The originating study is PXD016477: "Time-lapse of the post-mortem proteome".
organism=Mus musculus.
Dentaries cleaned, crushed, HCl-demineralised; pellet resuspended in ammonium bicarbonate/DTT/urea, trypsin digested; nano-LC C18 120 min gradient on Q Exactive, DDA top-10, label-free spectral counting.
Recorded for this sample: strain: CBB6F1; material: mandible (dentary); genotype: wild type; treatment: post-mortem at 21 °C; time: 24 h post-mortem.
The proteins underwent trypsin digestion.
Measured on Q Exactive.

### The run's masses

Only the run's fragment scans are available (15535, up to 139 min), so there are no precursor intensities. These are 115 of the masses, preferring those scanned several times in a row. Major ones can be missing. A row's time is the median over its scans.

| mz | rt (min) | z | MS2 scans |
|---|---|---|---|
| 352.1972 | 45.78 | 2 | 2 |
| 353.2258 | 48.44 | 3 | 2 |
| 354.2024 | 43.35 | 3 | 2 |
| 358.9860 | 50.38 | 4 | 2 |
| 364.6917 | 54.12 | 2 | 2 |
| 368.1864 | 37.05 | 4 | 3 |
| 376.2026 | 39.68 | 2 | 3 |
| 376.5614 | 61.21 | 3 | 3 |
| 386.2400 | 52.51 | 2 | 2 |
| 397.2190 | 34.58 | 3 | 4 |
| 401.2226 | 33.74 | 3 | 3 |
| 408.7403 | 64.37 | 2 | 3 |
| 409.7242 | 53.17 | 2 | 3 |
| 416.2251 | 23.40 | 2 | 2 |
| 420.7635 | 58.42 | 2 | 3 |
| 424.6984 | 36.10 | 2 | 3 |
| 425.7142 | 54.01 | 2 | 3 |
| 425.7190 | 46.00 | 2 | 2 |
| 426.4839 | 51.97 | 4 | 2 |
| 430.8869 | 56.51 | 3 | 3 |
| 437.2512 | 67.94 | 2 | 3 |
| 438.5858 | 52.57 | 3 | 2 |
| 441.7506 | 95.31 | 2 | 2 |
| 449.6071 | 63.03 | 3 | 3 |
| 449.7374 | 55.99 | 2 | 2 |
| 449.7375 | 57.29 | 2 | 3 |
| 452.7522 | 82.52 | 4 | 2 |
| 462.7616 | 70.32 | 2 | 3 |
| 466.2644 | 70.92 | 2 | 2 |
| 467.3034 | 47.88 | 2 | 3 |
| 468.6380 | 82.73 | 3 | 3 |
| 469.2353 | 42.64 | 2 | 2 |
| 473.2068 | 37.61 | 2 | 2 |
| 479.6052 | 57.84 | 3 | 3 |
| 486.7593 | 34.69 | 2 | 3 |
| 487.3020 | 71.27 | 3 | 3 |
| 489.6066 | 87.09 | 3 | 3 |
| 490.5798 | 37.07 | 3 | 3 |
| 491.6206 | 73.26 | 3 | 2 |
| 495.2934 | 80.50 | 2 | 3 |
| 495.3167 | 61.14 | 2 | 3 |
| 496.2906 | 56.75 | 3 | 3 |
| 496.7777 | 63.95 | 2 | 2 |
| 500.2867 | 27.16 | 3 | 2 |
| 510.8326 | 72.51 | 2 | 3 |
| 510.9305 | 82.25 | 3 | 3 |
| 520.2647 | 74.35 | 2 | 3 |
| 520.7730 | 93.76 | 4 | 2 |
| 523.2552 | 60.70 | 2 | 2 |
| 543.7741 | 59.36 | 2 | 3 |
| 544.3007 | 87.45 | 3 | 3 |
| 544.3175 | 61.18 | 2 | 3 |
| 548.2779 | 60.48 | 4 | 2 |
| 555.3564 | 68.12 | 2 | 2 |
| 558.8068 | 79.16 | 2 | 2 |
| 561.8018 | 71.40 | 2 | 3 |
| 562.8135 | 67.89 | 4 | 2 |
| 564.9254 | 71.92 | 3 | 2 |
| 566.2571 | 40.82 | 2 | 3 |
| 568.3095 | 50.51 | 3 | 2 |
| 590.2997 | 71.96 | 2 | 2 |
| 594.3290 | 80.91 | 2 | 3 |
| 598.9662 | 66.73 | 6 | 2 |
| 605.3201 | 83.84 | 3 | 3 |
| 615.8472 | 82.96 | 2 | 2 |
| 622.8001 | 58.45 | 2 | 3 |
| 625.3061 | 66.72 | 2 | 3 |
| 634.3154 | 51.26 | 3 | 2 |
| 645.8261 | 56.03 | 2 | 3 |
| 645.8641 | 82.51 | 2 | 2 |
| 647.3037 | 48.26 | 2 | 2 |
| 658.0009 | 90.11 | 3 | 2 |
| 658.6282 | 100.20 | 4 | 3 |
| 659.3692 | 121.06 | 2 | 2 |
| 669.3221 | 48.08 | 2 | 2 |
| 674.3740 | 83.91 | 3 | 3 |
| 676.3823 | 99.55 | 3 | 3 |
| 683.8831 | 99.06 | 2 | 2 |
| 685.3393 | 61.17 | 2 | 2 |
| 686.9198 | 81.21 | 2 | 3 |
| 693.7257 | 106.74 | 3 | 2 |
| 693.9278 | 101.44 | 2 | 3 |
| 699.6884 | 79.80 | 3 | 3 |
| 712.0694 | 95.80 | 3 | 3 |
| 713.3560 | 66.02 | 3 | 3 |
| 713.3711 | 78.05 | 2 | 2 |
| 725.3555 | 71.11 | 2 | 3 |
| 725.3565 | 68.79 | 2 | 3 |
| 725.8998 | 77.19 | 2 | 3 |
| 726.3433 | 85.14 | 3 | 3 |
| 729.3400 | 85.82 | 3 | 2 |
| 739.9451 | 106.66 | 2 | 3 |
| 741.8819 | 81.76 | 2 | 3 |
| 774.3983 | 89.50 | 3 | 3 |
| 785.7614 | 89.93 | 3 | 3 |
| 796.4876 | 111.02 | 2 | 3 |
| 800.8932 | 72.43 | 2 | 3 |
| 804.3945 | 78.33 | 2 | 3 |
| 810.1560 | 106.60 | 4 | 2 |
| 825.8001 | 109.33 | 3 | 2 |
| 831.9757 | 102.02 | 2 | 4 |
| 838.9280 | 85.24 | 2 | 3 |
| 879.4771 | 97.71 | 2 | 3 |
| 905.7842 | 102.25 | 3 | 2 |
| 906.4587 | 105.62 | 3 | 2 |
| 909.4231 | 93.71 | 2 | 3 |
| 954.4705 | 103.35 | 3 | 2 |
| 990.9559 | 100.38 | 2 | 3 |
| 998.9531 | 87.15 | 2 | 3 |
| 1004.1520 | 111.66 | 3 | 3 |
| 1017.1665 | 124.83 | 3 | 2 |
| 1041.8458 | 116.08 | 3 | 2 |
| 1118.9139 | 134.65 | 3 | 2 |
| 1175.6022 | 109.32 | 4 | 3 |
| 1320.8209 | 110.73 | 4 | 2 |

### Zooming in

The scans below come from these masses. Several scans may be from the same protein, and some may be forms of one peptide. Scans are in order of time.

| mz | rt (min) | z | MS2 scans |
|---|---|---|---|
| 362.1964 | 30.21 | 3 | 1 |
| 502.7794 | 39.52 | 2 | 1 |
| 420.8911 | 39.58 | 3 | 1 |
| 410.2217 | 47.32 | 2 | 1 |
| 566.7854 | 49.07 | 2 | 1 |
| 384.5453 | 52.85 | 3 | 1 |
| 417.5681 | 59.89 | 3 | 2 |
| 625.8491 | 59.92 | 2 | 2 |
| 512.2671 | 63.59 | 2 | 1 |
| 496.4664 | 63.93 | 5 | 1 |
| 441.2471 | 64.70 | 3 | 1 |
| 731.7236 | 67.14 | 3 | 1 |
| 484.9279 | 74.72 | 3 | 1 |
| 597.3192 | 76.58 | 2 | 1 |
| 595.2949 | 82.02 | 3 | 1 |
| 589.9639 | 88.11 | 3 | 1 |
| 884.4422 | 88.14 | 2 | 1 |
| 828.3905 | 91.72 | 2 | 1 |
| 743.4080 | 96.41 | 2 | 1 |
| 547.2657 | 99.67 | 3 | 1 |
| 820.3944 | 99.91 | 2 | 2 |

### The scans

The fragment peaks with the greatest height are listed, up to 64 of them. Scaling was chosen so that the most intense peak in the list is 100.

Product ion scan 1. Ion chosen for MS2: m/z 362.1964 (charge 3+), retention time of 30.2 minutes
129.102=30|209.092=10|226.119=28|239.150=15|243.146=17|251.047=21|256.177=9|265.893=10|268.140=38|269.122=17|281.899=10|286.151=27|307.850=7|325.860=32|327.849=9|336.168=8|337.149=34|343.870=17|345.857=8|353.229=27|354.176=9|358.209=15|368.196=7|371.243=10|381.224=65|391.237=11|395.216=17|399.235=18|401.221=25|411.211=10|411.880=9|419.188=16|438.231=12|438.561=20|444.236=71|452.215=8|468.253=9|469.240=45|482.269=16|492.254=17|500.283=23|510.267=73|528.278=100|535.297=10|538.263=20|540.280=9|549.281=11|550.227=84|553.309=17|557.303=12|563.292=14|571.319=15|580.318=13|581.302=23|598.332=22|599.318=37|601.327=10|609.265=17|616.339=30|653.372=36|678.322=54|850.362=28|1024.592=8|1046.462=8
Proposed sequence: ERIEAQNKP
Posterior probability: 99%
Source protein: Myosin-1 (Myh1, Q5SX40) (or a close relative)
Peak labels:
b2-H2O	268.14
b2-NH3	269.12
b2	286.15
y3	358.21
a3	371.24
b3-H2O	381.22
b3	399.24
y4-NH3	469.24
a4	500.28
b4-H2O	510.27
b4	528.28
y5-NH3	540.28
y5	557.30
a5	571.32
b5-H2O	581.30
b5	599.32

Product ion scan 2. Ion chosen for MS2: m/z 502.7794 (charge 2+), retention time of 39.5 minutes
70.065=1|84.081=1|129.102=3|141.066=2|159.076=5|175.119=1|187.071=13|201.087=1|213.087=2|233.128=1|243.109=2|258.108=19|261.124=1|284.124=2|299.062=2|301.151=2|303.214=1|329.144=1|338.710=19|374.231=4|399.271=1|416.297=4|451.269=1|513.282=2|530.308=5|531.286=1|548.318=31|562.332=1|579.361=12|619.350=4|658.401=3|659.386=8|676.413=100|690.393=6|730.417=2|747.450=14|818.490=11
Proposed sequence: GEAAPYLRK
Posterior probability: 99%
Source protein: Myosin-1 (Myh1, Q5SX40) (or a close relative)
Peak labels:
P immonium	70.07
K-NH3 immonium	84.08
y1-H2O	129.10
a2	159.08
b2	187.07
internal EA	201.09
internal PY-CO	233.13
b3	258.11
internal PY	261.12
a4	301.15
y2	303.21
b4	329.14
y5++	338.71
y6++	374.23
y3-NH3	399.27
y3	416.30
internal PYLR	530.31
y4-NH3	562.33
y4	579.36
y5-NH3	659.39
y5	676.41
y6-NH3	730.42
y6	747.45
y7	818.49

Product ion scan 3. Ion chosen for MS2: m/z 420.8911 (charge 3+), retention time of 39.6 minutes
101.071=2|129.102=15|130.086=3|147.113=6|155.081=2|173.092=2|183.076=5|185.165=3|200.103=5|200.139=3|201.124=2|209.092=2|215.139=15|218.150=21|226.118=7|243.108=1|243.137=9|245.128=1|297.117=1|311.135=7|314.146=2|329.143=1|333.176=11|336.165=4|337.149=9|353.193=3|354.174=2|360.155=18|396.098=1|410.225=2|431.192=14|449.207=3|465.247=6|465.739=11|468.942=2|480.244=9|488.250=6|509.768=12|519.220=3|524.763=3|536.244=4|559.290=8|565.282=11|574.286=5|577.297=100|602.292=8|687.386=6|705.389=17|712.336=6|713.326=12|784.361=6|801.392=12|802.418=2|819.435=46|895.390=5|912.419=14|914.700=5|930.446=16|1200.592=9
Proposed sequence: IEAQNKPFDAK
Posterior probability: 99%
Source protein: Myosin-1 (Myh1, Q5SX40) (or a close relative)
Peak labels:
Q immonium	101.07
y1-H2O	129.10
y1-NH3	130.09
y1	147.11
internal AQ	200.10
y2-H2O	200.14
y2-NH3	201.12
a2	215.14
y2	218.15
internal QN	243.11
b2	243.14
internal PF	245.13
internal EAQ-H2O	311.14
internal AQN	314.15
internal EAQ	329.14
y3	333.18
internal PFD	360.16
y7++	410.23
internal PFDA	431.19
y8-H2O++	465.25
y8-NH3++	465.74
y4	480.24
internal KPFD	488.25
y9++	509.77
y5-H2O	559.29
y10-H2O++	565.28
y10++	574.29
y5	577.30
y6-H2O	687.39
y6	705.39
y7	819.44

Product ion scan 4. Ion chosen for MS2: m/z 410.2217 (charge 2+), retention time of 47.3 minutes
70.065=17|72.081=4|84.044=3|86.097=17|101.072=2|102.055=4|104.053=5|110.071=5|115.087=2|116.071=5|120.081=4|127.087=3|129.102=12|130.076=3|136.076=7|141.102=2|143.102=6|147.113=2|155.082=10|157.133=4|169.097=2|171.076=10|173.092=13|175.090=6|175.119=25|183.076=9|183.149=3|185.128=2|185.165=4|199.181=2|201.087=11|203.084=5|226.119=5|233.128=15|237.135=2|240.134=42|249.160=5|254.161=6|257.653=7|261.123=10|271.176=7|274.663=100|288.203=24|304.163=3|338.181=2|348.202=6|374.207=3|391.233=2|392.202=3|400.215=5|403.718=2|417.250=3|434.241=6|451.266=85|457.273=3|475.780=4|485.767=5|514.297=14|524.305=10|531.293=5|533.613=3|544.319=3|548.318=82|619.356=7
Proposed sequence: EAAPYLR
Posterior probability: 98%
Source protein: Myosin-1 (Myh1, Q5SX40) (or a close relative)
Peak labels:
P immonium	70.07
E-H2O immonium	84.04
L/I immonium	86.10
a1	102.06
Y immonium	136.08
internal AP-CO	141.10
internal AP	169.10
a2	173.09
y1	175.12
b2-H2O	183.08
b2	201.09
internal PY-CO	233.13
internal AAP	240.13
internal PY	261.12
y2-NH3	271.18
y4++	274.66
y2	288.20
internal PYL	374.21
y3-NH3	434.24
y3	451.27
y4-NH3	531.29
y4	548.32
y5	619.36

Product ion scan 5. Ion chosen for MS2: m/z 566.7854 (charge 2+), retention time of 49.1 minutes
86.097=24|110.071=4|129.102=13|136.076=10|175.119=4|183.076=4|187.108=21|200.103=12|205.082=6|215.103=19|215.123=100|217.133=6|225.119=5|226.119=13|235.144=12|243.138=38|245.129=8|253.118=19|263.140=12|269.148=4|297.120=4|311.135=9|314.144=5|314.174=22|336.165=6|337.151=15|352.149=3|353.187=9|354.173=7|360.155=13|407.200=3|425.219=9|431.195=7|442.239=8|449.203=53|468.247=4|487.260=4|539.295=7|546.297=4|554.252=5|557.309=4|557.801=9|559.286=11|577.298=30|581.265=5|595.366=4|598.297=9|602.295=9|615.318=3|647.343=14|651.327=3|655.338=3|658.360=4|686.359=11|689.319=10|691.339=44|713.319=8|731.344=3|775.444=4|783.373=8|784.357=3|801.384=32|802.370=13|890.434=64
Relative to scan 3, this peptide measures about 128.10 Da lighter. Moved by the same mass: scan 3's y3 to 205.08 (y2 here), y4 to 352.15 (y3 here), y5 to 449.20 (y4 here), y6 to 577.30 (y5 here), y7 to 691.34 (y6 here).
Proposed sequence: IEAQNKPFDA
Posterior probability: 99%
Source protein: Myosin-1 (Myh1, Q5SX40) (or a close relative)
Peak labels:
L/I immonium	86.10
internal AQ	200.10
y2	205.08
internal PF-CO	217.13
internal PF	245.13
internal AQN	314.14
b3	314.17
y3	352.15
internal PFD	360.16
y4-H2O	431.20
internal AQNK	442.24
y4	449.20
y5-H2O	559.29
y5	577.30
y6	691.34
y7-H2O	801.38
y7-NH3	802.37
y8	890.43

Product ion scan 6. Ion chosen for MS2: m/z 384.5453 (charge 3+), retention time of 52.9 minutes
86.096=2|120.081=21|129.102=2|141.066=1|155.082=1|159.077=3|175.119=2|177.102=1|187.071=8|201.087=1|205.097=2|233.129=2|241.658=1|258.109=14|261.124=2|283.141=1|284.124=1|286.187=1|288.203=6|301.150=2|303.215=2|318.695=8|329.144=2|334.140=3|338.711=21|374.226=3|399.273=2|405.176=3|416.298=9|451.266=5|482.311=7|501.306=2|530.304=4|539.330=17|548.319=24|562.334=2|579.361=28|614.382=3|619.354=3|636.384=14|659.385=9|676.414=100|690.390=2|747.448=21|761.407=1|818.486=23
Against scan 2, the neutral mass is about 147.07 Da heavier. Recurring here: scan 2's y2, y3, y4, y5, y5++, y6, y6++ and y7. Moved by the same mass: that scan's b2 to 334.14 (b3 here), b3 to 405.18 (b4 here).
Proposed sequence: FGEAAPYLRK
Posterior probability: 99%
Source protein: Myosin-1 (Myh1, Q5SX40) (or a close relative)
Peak labels:
L/I immonium	86.10
F immonium	120.08
y1-H2O	129.10
internal GE-CO	159.08
a2	177.10
internal GE	187.07
internal EA	201.09
b2	205.10
internal PY-CO	233.13
internal GEA	258.11
internal PY	261.12
y2-NH3	286.19
y2	303.22
internal GEAA	329.14
b3	334.14
y5++	338.71
y6++	374.23
y3-NH3	399.27
b4	405.18
y3	416.30
internal PYLR	530.30
y4-NH3	562.33
y4	579.36
y5-NH3	659.39
y5	676.41
y6	747.45
y7	818.49

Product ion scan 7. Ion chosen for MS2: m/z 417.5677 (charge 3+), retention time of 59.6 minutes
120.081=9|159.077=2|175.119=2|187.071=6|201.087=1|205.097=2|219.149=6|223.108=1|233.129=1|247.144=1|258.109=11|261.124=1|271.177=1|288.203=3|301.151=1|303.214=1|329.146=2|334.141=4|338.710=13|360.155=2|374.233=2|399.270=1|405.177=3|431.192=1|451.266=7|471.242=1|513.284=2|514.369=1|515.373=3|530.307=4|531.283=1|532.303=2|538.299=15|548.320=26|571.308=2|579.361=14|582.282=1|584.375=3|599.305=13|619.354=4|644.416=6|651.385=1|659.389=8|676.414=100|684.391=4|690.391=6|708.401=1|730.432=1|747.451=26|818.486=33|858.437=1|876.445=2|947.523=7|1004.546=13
Relative to scan 6, the neutral mass is about 99.07 Da heavier. The peaks in common include scan 6's y2, y4, y5, y5++, y6, y6++ and y7.
Proposed sequence: VFGEAAPYLRK
Posterior probability: 99%
Source protein: Myosin-1 (Myh1, Q5SX40) (or a close relative)
Peak labels:
F immonium	120.08
internal GE-CO	159.08
internal GE	187.07
internal EA	201.09
internal FG	205.10
a2	219.15
internal PY-CO	233.13
b2	247.14
internal GEA	258.11
internal PY	261.12
y2	303.21
internal GEAA	329.15
internal FGE	334.14
y5++	338.71
y6++	374.23
y3-NH3	399.27
internal FGEA	405.18
internal PYLR	530.31
y4	579.36
y5-NH3	659.39
y5	676.41
y6	747.45
y7	818.49
y8	947.52
y9	1004.55

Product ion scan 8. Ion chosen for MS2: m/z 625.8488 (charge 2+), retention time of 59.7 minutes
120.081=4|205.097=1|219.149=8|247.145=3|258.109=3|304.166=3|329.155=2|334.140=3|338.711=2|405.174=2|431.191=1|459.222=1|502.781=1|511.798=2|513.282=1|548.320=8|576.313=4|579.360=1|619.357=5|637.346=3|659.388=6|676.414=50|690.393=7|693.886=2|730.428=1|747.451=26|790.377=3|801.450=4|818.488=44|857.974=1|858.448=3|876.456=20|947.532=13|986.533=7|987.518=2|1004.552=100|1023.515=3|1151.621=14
The same neutral mass as scan 7, in a different charge state and at about the same time. The peaks in common include scan 7's b2, y4, y5, y5++, y6, y7, y8 and y9.
Proposed sequence: VFGEAAPYLRK
Posterior probability: 99%
Source protein: Myosin-1 (Myh1, Q5SX40) (or a close relative)
Peak labels:
F immonium	120.08
internal FG	205.10
a2	219.15
b2	247.15
internal GEA	258.11
b3	304.17
internal FGE	334.14
y5++	338.71
internal FGEA	405.17
y9++	502.78
y10++	576.31
y4	579.36
y5-NH3	659.39
y5	676.41
y6-NH3	730.43
y6	747.45
y7	818.49
y8	947.53
y9-H2O	986.53
y9-NH3	987.52
y9	1004.55
y10	1151.62

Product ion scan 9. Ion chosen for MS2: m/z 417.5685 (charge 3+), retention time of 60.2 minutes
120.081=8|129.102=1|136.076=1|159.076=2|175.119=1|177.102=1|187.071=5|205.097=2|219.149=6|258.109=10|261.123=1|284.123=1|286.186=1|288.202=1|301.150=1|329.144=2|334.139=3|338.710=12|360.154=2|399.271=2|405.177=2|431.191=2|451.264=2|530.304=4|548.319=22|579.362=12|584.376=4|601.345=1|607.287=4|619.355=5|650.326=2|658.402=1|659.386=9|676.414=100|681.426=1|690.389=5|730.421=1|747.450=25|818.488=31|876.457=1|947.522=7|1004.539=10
The same neutral mass as scan 8, in a different charge state and at about the same time. Recurring here: that scan's y4, y5, y5++, y6, y7 and y8.
Proposed sequence: VFGEAAPYLRK
Posterior probability: 99%
Source protein: Myosin-1 (Myh1, Q5SX40) (or a close relative)
Peak labels:
F immonium	120.08
y1-H2O	129.10
Y immonium	136.08
internal GE-CO	159.08
internal FG-CO	177.10
internal GE	187.07
internal FG	205.10
a2	219.15
internal GEA	258.11
internal PY	261.12
y2-NH3	286.19
internal GEAA	329.14
internal FGE	334.14
y5++	338.71
y3-NH3	399.27
internal FGEA	405.18
internal PYLR	530.30
y4	579.36
y5-NH3	659.39
y5	676.41
y6-NH3	730.42
y6	747.45
y7	818.49
y8	947.52

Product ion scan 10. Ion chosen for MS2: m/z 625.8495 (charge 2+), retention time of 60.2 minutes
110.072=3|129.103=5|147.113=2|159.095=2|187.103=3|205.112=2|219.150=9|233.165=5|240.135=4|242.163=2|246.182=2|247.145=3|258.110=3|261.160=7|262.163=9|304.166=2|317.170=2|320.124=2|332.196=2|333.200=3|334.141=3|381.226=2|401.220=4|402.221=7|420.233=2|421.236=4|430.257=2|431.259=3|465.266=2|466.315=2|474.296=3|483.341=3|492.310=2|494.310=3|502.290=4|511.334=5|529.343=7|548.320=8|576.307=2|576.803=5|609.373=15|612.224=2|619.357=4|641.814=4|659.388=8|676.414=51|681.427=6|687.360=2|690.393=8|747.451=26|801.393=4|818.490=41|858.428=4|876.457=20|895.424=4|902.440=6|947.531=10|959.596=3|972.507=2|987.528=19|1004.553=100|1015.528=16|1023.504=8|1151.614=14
The same neutral mass as scan 9, at another charge and at about the same time. The peaks in common include scan 9's y5, y6, y7 and y8.
Proposed sequence: VFGEAAPYLRK
Posterior probability: 99%
Source protein: Myosin-1 (Myh1, Q5SX40) (or a close relative)
Peak labels:
y1-H2O	129.10
y1	147.11
a2	219.15
internal AAP	240.14
b2	247.15
internal GEA	258.11
b3	304.17
internal FGE	334.14
y8-H2O++	465.27
y5-NH3	659.39
y5	676.41
y6	747.45
y7	818.49
y8	947.53
y9-NH3	987.53
y9	1004.55
y10	1151.61

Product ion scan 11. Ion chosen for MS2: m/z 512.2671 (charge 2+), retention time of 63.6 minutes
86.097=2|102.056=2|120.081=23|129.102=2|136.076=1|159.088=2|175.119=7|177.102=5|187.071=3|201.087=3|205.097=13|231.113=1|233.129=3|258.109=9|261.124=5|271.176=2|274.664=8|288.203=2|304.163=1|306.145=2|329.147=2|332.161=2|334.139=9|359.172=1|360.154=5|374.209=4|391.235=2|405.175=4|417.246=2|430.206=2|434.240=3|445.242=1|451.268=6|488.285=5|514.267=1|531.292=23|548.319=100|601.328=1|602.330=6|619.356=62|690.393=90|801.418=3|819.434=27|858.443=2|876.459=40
Compared with scan 6, this peptide measures about 128.09 Da lighter. The peaks in common include that scan's b2, b3 and b4. Moved by the same mass, divided by the ion's charge: scan 6's y2 to 175.12 (y1 here), y3 to 288.20 (y2 here), y4 to 451.27 (y3 here), y5 to 548.32 (y4 here), y5++ to 274.66 (y4++ here).
Proposed sequence: FGEAAPYLR
Posterior probability: 99%
Source protein: Myosin-1 (Myh1, Q5SX40) (or a close relative)
Peak labels:
L/I immonium	86.10
E immonium	102.06
F immonium	120.08
Y immonium	136.08
y1	175.12
a2	177.10
internal GE	187.07
internal EA	201.09
b2	205.10
internal PY-CO	233.13
internal GEA	258.11
internal PY	261.12
y2-NH3	271.18
y4++	274.66
y2	288.20
a3	306.15
internal GEAA	329.15
internal APY	332.16
b3	334.14
internal PYL	374.21
b4	405.18
y3-NH3	434.24
internal APYL	445.24
y3	451.27
y4-NH3	531.29
y4	548.32
y5-NH3	602.33
y5	619.36
y6	690.39
y7-H2O	801.42
y7	819.43
y8-H2O	858.44
y8	876.46

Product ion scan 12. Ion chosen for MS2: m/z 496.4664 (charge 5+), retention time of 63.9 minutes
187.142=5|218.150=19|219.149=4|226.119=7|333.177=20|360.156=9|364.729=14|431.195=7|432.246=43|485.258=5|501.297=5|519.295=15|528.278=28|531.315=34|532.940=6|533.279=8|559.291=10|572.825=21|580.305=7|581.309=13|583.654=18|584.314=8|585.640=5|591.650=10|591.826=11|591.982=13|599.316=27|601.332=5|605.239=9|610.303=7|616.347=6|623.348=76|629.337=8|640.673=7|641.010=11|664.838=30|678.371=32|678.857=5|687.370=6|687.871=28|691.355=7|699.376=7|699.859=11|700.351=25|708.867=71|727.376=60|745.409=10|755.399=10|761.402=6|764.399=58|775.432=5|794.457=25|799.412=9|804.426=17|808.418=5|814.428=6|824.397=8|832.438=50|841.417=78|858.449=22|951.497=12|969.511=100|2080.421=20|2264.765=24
Proposed sequence: ERIEAQNKPFDAKSSVFVVDAK
Posterior probability: 99%
Source protein: Myosin-1 (Myh1, Q5SX40) (or a close relative)
Peak labels:
y2	218.15
y3	333.18
internal PFD	360.16
internal PFDA	431.20
y4	432.25
b8++	485.26
b4	528.28
y5	531.32
internal PFDAK	559.29
b5-H2O	581.31
b5	599.32
b11++	664.84
b12-H2O++	691.36
a6	699.38
b12++	700.35
b6	727.38
y14++	755.40
b13++	764.40
b14-NH3++	799.41
b7-NH3	824.40
b7	841.42
b8	969.51

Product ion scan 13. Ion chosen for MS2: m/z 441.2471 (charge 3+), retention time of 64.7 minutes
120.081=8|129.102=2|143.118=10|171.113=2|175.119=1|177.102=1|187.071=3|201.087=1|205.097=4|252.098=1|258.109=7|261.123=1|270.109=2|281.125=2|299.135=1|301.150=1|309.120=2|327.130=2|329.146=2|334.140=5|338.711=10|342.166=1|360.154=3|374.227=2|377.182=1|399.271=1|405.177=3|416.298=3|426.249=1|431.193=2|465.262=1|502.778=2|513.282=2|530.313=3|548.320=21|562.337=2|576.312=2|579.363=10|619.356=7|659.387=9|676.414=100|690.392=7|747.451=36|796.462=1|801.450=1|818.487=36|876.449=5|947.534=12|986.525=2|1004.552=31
Against scan 10, the neutral mass is about 71.04 Da heavier. Shared peaks include scan 10's y5, y6, y7, y8 and y9.
Proposed sequence: AVFGEAAPYLRK
Posterior probability: 99%
Source protein: Myosin-1 (Myh1, Q5SX40) (or a close relative)
Peak labels:
F immonium	120.08
y1-H2O	129.10
a2	143.12
b2	171.11
internal FG-CO	177.10
internal GE	187.07
internal EA	201.09
internal FG	205.10
internal GEA	258.11
internal PY	261.12
internal GEAA	329.15
internal FGE	334.14
y5++	338.71
y6++	374.23
y3-NH3	399.27
internal FGEA	405.18
y3	416.30
y8-H2O++	465.26
y9++	502.78
y4-NH3	562.34
y10++	576.31
y4	579.36
y5-NH3	659.39
y5	676.41
y6	747.45
y7	818.49
y8	947.53
y9	1004.55

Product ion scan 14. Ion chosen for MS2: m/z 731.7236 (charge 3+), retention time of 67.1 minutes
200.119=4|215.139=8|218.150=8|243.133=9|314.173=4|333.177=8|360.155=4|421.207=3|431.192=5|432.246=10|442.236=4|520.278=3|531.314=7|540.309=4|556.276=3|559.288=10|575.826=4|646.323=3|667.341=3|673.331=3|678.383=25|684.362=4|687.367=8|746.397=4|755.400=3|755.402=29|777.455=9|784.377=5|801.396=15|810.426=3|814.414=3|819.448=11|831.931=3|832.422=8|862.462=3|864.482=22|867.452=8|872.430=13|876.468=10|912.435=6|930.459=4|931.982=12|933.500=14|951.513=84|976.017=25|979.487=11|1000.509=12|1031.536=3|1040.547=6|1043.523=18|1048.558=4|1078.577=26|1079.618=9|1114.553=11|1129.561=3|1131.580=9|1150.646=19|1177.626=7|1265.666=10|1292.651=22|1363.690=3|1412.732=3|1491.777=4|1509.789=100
Relative to scan 12, this peptide measures about 285.15 Da lighter. Shared peaks include scan 12's y2, y3, y4, y5 and y14++. Moved by the same mass: that scan's b4 to 243.13 (b2 here), b5 to 314.17 (b3 here), b6 to 442.24 (b4 here), b7 to 556.28 (b5 here), b8 to 684.36 (b6 here).
Proposed sequence: IEAQNKPFDAKSSVFVVDAK
Posterior probability: 99%
Source protein: Myosin-1 (Myh1, Q5SX40) (or a close relative)
Peak labels:
a2	215.14
y2	218.15
b2	243.13
b3	314.17
y3	333.18
internal PFD	360.16
internal SSVF	421.21
internal PFDA	431.19
y4	432.25
b4	442.24
y5	531.31
y10++	540.31
b5	556.28
internal PFDAK	559.29
y11++	575.83
internal PFDAKS	646.32
b6-NH3	667.34
y6	678.38
b6	684.36
y14-H2O++	746.40
y14++	755.40
y7	777.46
y15++	819.45
b15++	831.93
y8	864.48
y16-H2O++	867.45
y16++	876.47
y17-NH3++	931.98
y9-H2O	933.50
y9	951.51
y18++	976.02
y19-H2O++	1031.54
y19++	1040.55
b9	1043.52
y10	1079.62
b10	1114.55
y11	1150.65
y12	1265.67
y13	1412.73
y14-H2O	1491.78
y14	1509.79

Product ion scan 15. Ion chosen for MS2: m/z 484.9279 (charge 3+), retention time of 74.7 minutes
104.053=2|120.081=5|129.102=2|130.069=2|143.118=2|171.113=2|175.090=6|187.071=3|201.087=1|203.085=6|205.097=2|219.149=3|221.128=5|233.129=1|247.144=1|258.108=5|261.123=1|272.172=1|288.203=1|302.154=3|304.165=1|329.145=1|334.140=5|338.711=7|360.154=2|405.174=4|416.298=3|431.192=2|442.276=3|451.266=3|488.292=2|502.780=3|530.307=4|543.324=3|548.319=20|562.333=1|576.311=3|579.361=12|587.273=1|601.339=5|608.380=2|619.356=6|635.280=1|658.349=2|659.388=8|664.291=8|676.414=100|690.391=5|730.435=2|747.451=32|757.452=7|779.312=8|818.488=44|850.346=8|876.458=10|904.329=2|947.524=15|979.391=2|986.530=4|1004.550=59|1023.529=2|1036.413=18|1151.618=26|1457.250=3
Against scan 13, the neutral mass is about 131.04 Da heavier. Shared peaks include scan 13's y5, y5++, y6, y7, y8, y9, y9++ and y10++. Shifted by that mass: scan 13's b2 to 302.15 (b3 here).
Proposed sequence: MAVFGEAAPYLRK
Posterior probability: 99%
Source protein: Myosin-1 (Myh1, Q5SX40) (or a close relative)
Peak labels:
M immonium	104.05
F immonium	120.08
y1-H2O	129.10
internal AV-CO	143.12
internal AV	171.11
a2	175.09
internal GE	187.07
internal EA	201.09
b2	203.09
internal FG	205.10
internal VF-CO	219.15
internal PY-CO	233.13
internal VF	247.14
internal GEA	258.11
internal PY	261.12
b3	302.15
internal VFG	304.17
internal GEAA	329.15
internal FGE	334.14
y5++	338.71
internal FGEA	405.17
y3	416.30
y9++	502.78
internal PYLR	530.31
y4-NH3	562.33
y10++	576.31
y4	579.36
b6	635.28
y5-NH3	659.39
y5	676.41
y6	747.45
y7	818.49
y8	947.52
y9	1004.55
y10	1151.62

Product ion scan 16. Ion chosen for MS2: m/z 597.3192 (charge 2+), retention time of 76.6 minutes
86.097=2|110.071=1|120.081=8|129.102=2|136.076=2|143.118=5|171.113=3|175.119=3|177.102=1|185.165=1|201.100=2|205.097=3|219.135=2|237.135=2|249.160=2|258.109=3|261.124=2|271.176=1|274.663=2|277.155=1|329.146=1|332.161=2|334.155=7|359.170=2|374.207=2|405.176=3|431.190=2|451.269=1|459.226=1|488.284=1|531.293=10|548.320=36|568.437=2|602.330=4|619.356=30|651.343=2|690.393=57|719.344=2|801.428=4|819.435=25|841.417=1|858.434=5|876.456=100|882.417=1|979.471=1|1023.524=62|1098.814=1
Relative to scan 13, this peptide measures about 128.10 Da lighter. Recurring here: that scan's b2. Shifted by that mass: that scan's y4 to 451.27 (y3 here), y5 to 548.32 (y4 here), y6 to 619.36 (y5 here), y7 to 690.39 (y6 here), y8 to 819.44 (y7 here).
Proposed sequence: AVFGEAAPYLR
Posterior probability: 99%
Source protein: Myosin-1 (Myh1, Q5SX40) (or a close relative)
Peak labels:
L/I immonium	86.10
F immonium	120.08
Y immonium	136.08
a2	143.12
b2	171.11
y1	175.12
internal FG-CO	177.10
internal FG	205.10
internal YL-CO	249.16
internal GEA	258.11
internal PY	261.12
y2-NH3	271.18
internal YL	277.16
internal GEAA	329.15
internal APY	332.16
internal PYL	374.21
internal FGEA	405.18
y3	451.27
y4-NH3	531.29
y4	548.32
y5-NH3	602.33
y5	619.36
y6	690.39
y7-H2O	801.43
y7	819.44
y8	876.46
y9	1023.52

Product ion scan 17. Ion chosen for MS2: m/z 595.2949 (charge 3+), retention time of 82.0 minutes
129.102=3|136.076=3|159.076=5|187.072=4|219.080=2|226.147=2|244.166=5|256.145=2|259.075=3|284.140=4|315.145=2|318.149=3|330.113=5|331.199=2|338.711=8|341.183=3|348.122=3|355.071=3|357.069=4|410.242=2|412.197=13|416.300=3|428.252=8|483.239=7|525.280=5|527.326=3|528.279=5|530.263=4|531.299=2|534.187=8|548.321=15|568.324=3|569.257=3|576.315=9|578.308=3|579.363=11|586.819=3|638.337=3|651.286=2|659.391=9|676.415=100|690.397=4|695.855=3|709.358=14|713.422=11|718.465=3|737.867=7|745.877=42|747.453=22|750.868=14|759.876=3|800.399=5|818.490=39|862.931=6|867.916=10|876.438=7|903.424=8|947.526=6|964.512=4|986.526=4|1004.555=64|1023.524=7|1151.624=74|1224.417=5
Relative to scan 15, this peptide measures about 331.10 Da heavier. Shared peaks include scan 15's y5, y5++, y6, y7, y8, y9, y10 and y10++. Moved by the same mass: that scan's b2 to 534.19 (b5 here).
Proposed sequence: DAEM[Oxidation]AVFGEAAPYLRK
Posterior probability: 99%
Source protein: Myosin-1 (Myh1, Q5SX40) (or a close relative)
Peak labels:
y1-H2O	129.10
Y immonium	136.08
a2	159.08
b2	187.07
internal M[Oxidation]A	219.08
internal M[Oxidation]AV	318.15
internal AEM[Oxidation]-H2O	330.11
y5++	338.71
internal AEM[Oxidation]	348.12
y3	416.30
b5	534.19
b6-CH4SO	569.26
y10++	576.32
y4	579.36
y5-NH3	659.39
y5	676.42
y6	747.45
y7	818.49
y8	947.53
y9	1004.56
y10	1151.62

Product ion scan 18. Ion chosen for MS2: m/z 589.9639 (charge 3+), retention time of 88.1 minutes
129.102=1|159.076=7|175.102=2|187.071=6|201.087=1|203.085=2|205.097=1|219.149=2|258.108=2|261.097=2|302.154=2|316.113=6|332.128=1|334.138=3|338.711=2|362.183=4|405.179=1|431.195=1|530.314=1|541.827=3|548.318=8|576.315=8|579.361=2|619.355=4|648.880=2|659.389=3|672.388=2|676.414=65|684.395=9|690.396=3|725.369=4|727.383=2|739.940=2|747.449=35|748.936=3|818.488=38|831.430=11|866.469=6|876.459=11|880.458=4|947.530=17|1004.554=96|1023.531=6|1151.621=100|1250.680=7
Relative to scan 17, the neutral mass is about 15.99 Da lighter. The peaks in common include that scan's y5, y5++, y6, y7, y8, y9, y10 and y10++.
Proposed sequence: DAEMAVFGEAAPYLRK
Posterior probability: 99%
Source protein: Myosin-1 (Myh1, Q5SX40) (or a close relative)
Peak labels:
y1-H2O	129.10
a2	159.08
b2	187.07
internal AE	201.09
internal MA	203.09
internal FG	205.10
internal GEA	258.11
internal MAV	302.15
b3	316.11
internal AEM	332.13
internal FGE	334.14
y5++	338.71
internal FGEA	405.18
internal EMAV	431.20
y10++	576.32
y4	579.36
y5-NH3	659.39
y5	676.41
y6	747.45
y7	818.49
y8	947.53
y9	1004.55
y10	1151.62
y11	1250.68

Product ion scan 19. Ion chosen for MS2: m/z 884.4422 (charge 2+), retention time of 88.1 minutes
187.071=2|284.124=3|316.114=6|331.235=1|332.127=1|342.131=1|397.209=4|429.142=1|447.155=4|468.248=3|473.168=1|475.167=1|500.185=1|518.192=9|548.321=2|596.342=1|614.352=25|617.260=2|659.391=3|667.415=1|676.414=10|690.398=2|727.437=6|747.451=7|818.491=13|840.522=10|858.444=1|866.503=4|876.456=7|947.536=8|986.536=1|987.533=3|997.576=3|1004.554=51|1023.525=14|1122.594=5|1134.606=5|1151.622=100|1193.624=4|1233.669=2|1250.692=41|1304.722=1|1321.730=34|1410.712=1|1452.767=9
The same neutral mass as scan 18, in a different charge state and at about the same time. Recurring here: scan 18's b3, y5, y6, y7, y8, y9, y10 and y11.
Proposed sequence: DAEMAVFGEAAPYLRK
Posterior probability: 99%
Source protein: Myosin-1 (Myh1, Q5SX40) (or a close relative)
Peak labels:
b2	187.07
b3	316.11
internal AEM	332.13
b4-H2O	429.14
b4	447.16
b5-H2O	500.19
b5	518.19
b6	617.26
y5-NH3	659.39
y5	676.41
y6	747.45
y7	818.49
y8	947.54
y9-H2O	986.54
y9-NH3	987.53
y9	1004.55
y10	1151.62
y11-NH3	1233.67
y11	1250.69
y12	1321.73
y13	1452.77

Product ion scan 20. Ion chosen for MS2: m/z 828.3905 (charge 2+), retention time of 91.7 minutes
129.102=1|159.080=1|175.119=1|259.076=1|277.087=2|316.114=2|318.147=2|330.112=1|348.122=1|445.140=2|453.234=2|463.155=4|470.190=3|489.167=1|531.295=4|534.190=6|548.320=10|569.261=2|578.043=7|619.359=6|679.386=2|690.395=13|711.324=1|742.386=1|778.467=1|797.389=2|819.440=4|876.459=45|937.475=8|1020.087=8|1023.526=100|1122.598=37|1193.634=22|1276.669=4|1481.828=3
Compared with scan 17, the neutral mass is about 128.10 Da lighter. Shared peaks include that scan's b5. Shifted by that mass: that scan's y5 to 548.32 (y4 here), y6 to 619.36 (y5 here), y7 to 690.40 (y6 here), y8 to 819.44 (y7 here), y9 to 876.46 (y8 here).
Proposed sequence: DAEM[Oxidation]AVFGEAAPYLR
Posterior probability: 99%
Source protein: Myosin-1 (Myh1, Q5SX40) (or a close relative)
Peak labels:
y1	175.12
internal EM[Oxidation]-H2O	259.08
internal EM[Oxidation]	277.09
b3	316.11
internal M[Oxidation]AV	318.15
internal AEM[Oxidation]-H2O	330.11
internal AEM[Oxidation]	348.12
b4-H2O	445.14
b4	463.16
b5-CH4SO	470.19
y4-NH3	531.30
b5	534.19
y4	548.32
b6-CH4SO	569.26
y5	619.36
y6	690.40
y7	819.44
y8	876.46
y9	1023.53
y10	1122.60
y11	1193.63
y12-CH4SO	1276.67

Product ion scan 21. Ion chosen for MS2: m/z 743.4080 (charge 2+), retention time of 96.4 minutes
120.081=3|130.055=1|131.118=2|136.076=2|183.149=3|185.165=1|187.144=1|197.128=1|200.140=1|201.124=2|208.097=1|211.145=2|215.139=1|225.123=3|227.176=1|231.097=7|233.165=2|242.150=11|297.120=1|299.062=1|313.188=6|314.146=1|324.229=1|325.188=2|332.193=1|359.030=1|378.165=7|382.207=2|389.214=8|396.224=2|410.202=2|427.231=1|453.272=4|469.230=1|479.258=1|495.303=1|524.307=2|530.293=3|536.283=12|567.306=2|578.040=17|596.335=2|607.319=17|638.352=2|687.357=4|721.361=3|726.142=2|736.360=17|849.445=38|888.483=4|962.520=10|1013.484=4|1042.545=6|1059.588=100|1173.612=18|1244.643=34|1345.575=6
Proposed sequence: LQANPILEAFGNAK
Posterior probability: 50%
Alternatives: IQANPLLEAFGNAK - 50%
I/L variants: identical fragment masses.
Source protein: a variant or close relative of Myosin-1 (Myh1, Q5SX40)
Peak labels, assuming the first:
F immonium	120.08
internal PI-CO	183.15
y2-H2O	200.14
y2-NH3	201.12
internal PI	211.15
b2-NH3	225.12
internal IL	227.18
b2	242.15
b3	313.19
internal QAN	314.15
internal PIL	324.23
internal NPI	325.19
y3	332.19
y4	389.21
internal ANPI	396.22
b4-NH3	410.20
b4	427.23
internal PILE	453.27
internal PILEA	524.31
y10++	530.29
y5	536.28
y6	607.32
y7	736.36
y8	849.45
y9	962.52
y10-NH3	1042.55
y10	1059.59
y11	1173.61

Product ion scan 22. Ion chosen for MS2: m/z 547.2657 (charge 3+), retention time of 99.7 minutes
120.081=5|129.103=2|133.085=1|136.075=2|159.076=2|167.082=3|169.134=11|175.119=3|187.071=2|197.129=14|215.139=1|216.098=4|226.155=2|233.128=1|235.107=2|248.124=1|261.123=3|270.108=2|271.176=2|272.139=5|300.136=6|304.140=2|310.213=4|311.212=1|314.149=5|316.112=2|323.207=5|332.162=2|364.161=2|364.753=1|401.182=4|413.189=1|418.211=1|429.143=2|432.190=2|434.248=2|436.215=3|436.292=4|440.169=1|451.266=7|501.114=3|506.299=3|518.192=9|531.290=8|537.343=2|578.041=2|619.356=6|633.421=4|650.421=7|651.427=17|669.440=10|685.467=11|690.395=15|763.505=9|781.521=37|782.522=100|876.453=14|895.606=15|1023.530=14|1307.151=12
Relative to scan 20, this peptide measures about 15.99 Da lighter. Shared peaks include scan 20's b3, y1, y5, y6, y8 and y9. Shifted by that mass: scan 20's b5 to 518.19.
Proposed sequence: DAEMAVFGEAAPYLR
Posterior probability: 99%
Source protein: Myosin-1 (Myh1, Q5SX40) (or a close relative)
Peak labels:
F immonium	120.08
Y immonium	136.08
a2	159.08
y1	175.12
b2	187.07
y2-NH3	271.18
b3	316.11
internal APY	332.16
b4-H2O	429.14
y3	451.27
b5	518.19
y4-NH3	531.29
y5	619.36
y6	690.40
y8	876.45
y9	1023.53

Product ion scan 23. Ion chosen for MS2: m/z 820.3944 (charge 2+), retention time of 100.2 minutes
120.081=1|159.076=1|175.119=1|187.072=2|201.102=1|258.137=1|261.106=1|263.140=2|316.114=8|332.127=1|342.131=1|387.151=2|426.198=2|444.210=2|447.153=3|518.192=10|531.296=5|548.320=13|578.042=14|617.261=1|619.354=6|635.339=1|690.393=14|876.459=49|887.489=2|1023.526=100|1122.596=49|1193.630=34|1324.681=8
Same neutral mass as scan 22, at another charge and at about the same time. Recurring here: that scan's b2, b3, b5, y1, y5, y6, y8 and y9.
Proposed sequence: DAEMAVFGEAAPYLR
Posterior probability: 99%
Source protein: Myosin-1 (Myh1, Q5SX40) (or a close relative)
Peak labels:
F immonium	120.08
a2	159.08
y1	175.12
b2	187.07
b3	316.11
internal AEM	332.13
b4	447.15
b5	518.19
y4-NH3	531.30
y4	548.32
b6	617.26
y5	619.35
y6	690.39
y8	876.46
y9	1023.53
y10	1122.60
y11	1193.63
y12	1324.68

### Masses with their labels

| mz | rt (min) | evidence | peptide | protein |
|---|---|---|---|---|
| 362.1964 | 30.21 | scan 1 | ERIEAQNKP | Myh1 (or a close relative) |
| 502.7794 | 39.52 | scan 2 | GEAAPYLRK | Myh1 (or a close relative) |
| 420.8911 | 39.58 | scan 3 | IEAQNKPFDAK | Myh1 (or a close relative) |
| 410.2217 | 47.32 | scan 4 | EAAPYLR | Myh1 (or a close relative) |
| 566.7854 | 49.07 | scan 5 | IEAQNKPFDA | Myh1 (or a close relative) |
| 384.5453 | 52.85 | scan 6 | FGEAAPYLRK | Myh1 (or a close relative) |
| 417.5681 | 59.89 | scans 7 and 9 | VFGEAAPYLRK | Myh1 (or a close relative) |
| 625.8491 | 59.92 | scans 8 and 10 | VFGEAAPYLRK | Myh1 (or a close relative) |
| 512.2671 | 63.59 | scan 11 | FGEAAPYLR | Myh1 (or a close relative) |
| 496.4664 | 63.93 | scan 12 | ERIEAQNKPFDAKSSVFVVDAK | Myh1 (or a close relative) |
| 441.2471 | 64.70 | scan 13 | AVFGEAAPYLRK | Myh1 (or a close relative) |
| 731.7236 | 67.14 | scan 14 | IEAQNKPFDAKSSVFVVDAK | Myh1 (or a close relative) |
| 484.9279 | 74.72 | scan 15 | MAVFGEAAPYLRK | Myh1 (or a close relative) |
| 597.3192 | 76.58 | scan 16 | AVFGEAAPYLR | Myh1 (or a close relative) |
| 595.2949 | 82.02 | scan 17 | DAEM[Oxidation]AVFGEAAPYLRK | Myh1 (or a close relative) |
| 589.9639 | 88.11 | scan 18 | DAEMAVFGEAAPYLRK | Myh1 (or a close relative) |
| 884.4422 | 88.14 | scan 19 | DAEMAVFGEAAPYLRK | Myh1 (or a close relative) |
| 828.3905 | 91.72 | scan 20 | DAEM[Oxidation]AVFGEAAPYLR | Myh1 (or a close relative) |
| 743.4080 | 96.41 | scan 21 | LQANPILEAFGNAK (I or L uncertain) | a variant or close relative of Myh1 |
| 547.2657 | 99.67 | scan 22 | DAEMAVFGEAAPYLR | Myh1 (or a close relative) |
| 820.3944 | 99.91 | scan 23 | DAEMAVFGEAAPYLR | Myh1 (or a close relative) |

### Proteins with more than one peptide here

- Scans 1, 2, 3, 4, 5, 6, 7, 8, 9, 10, 11, 12, 13, 14, 15, 16, 17, 18, 19, 20, 21, 22 and 23: 16 peptides of Myosin-1 (Myh1, Q5SX40) or of its close relatives.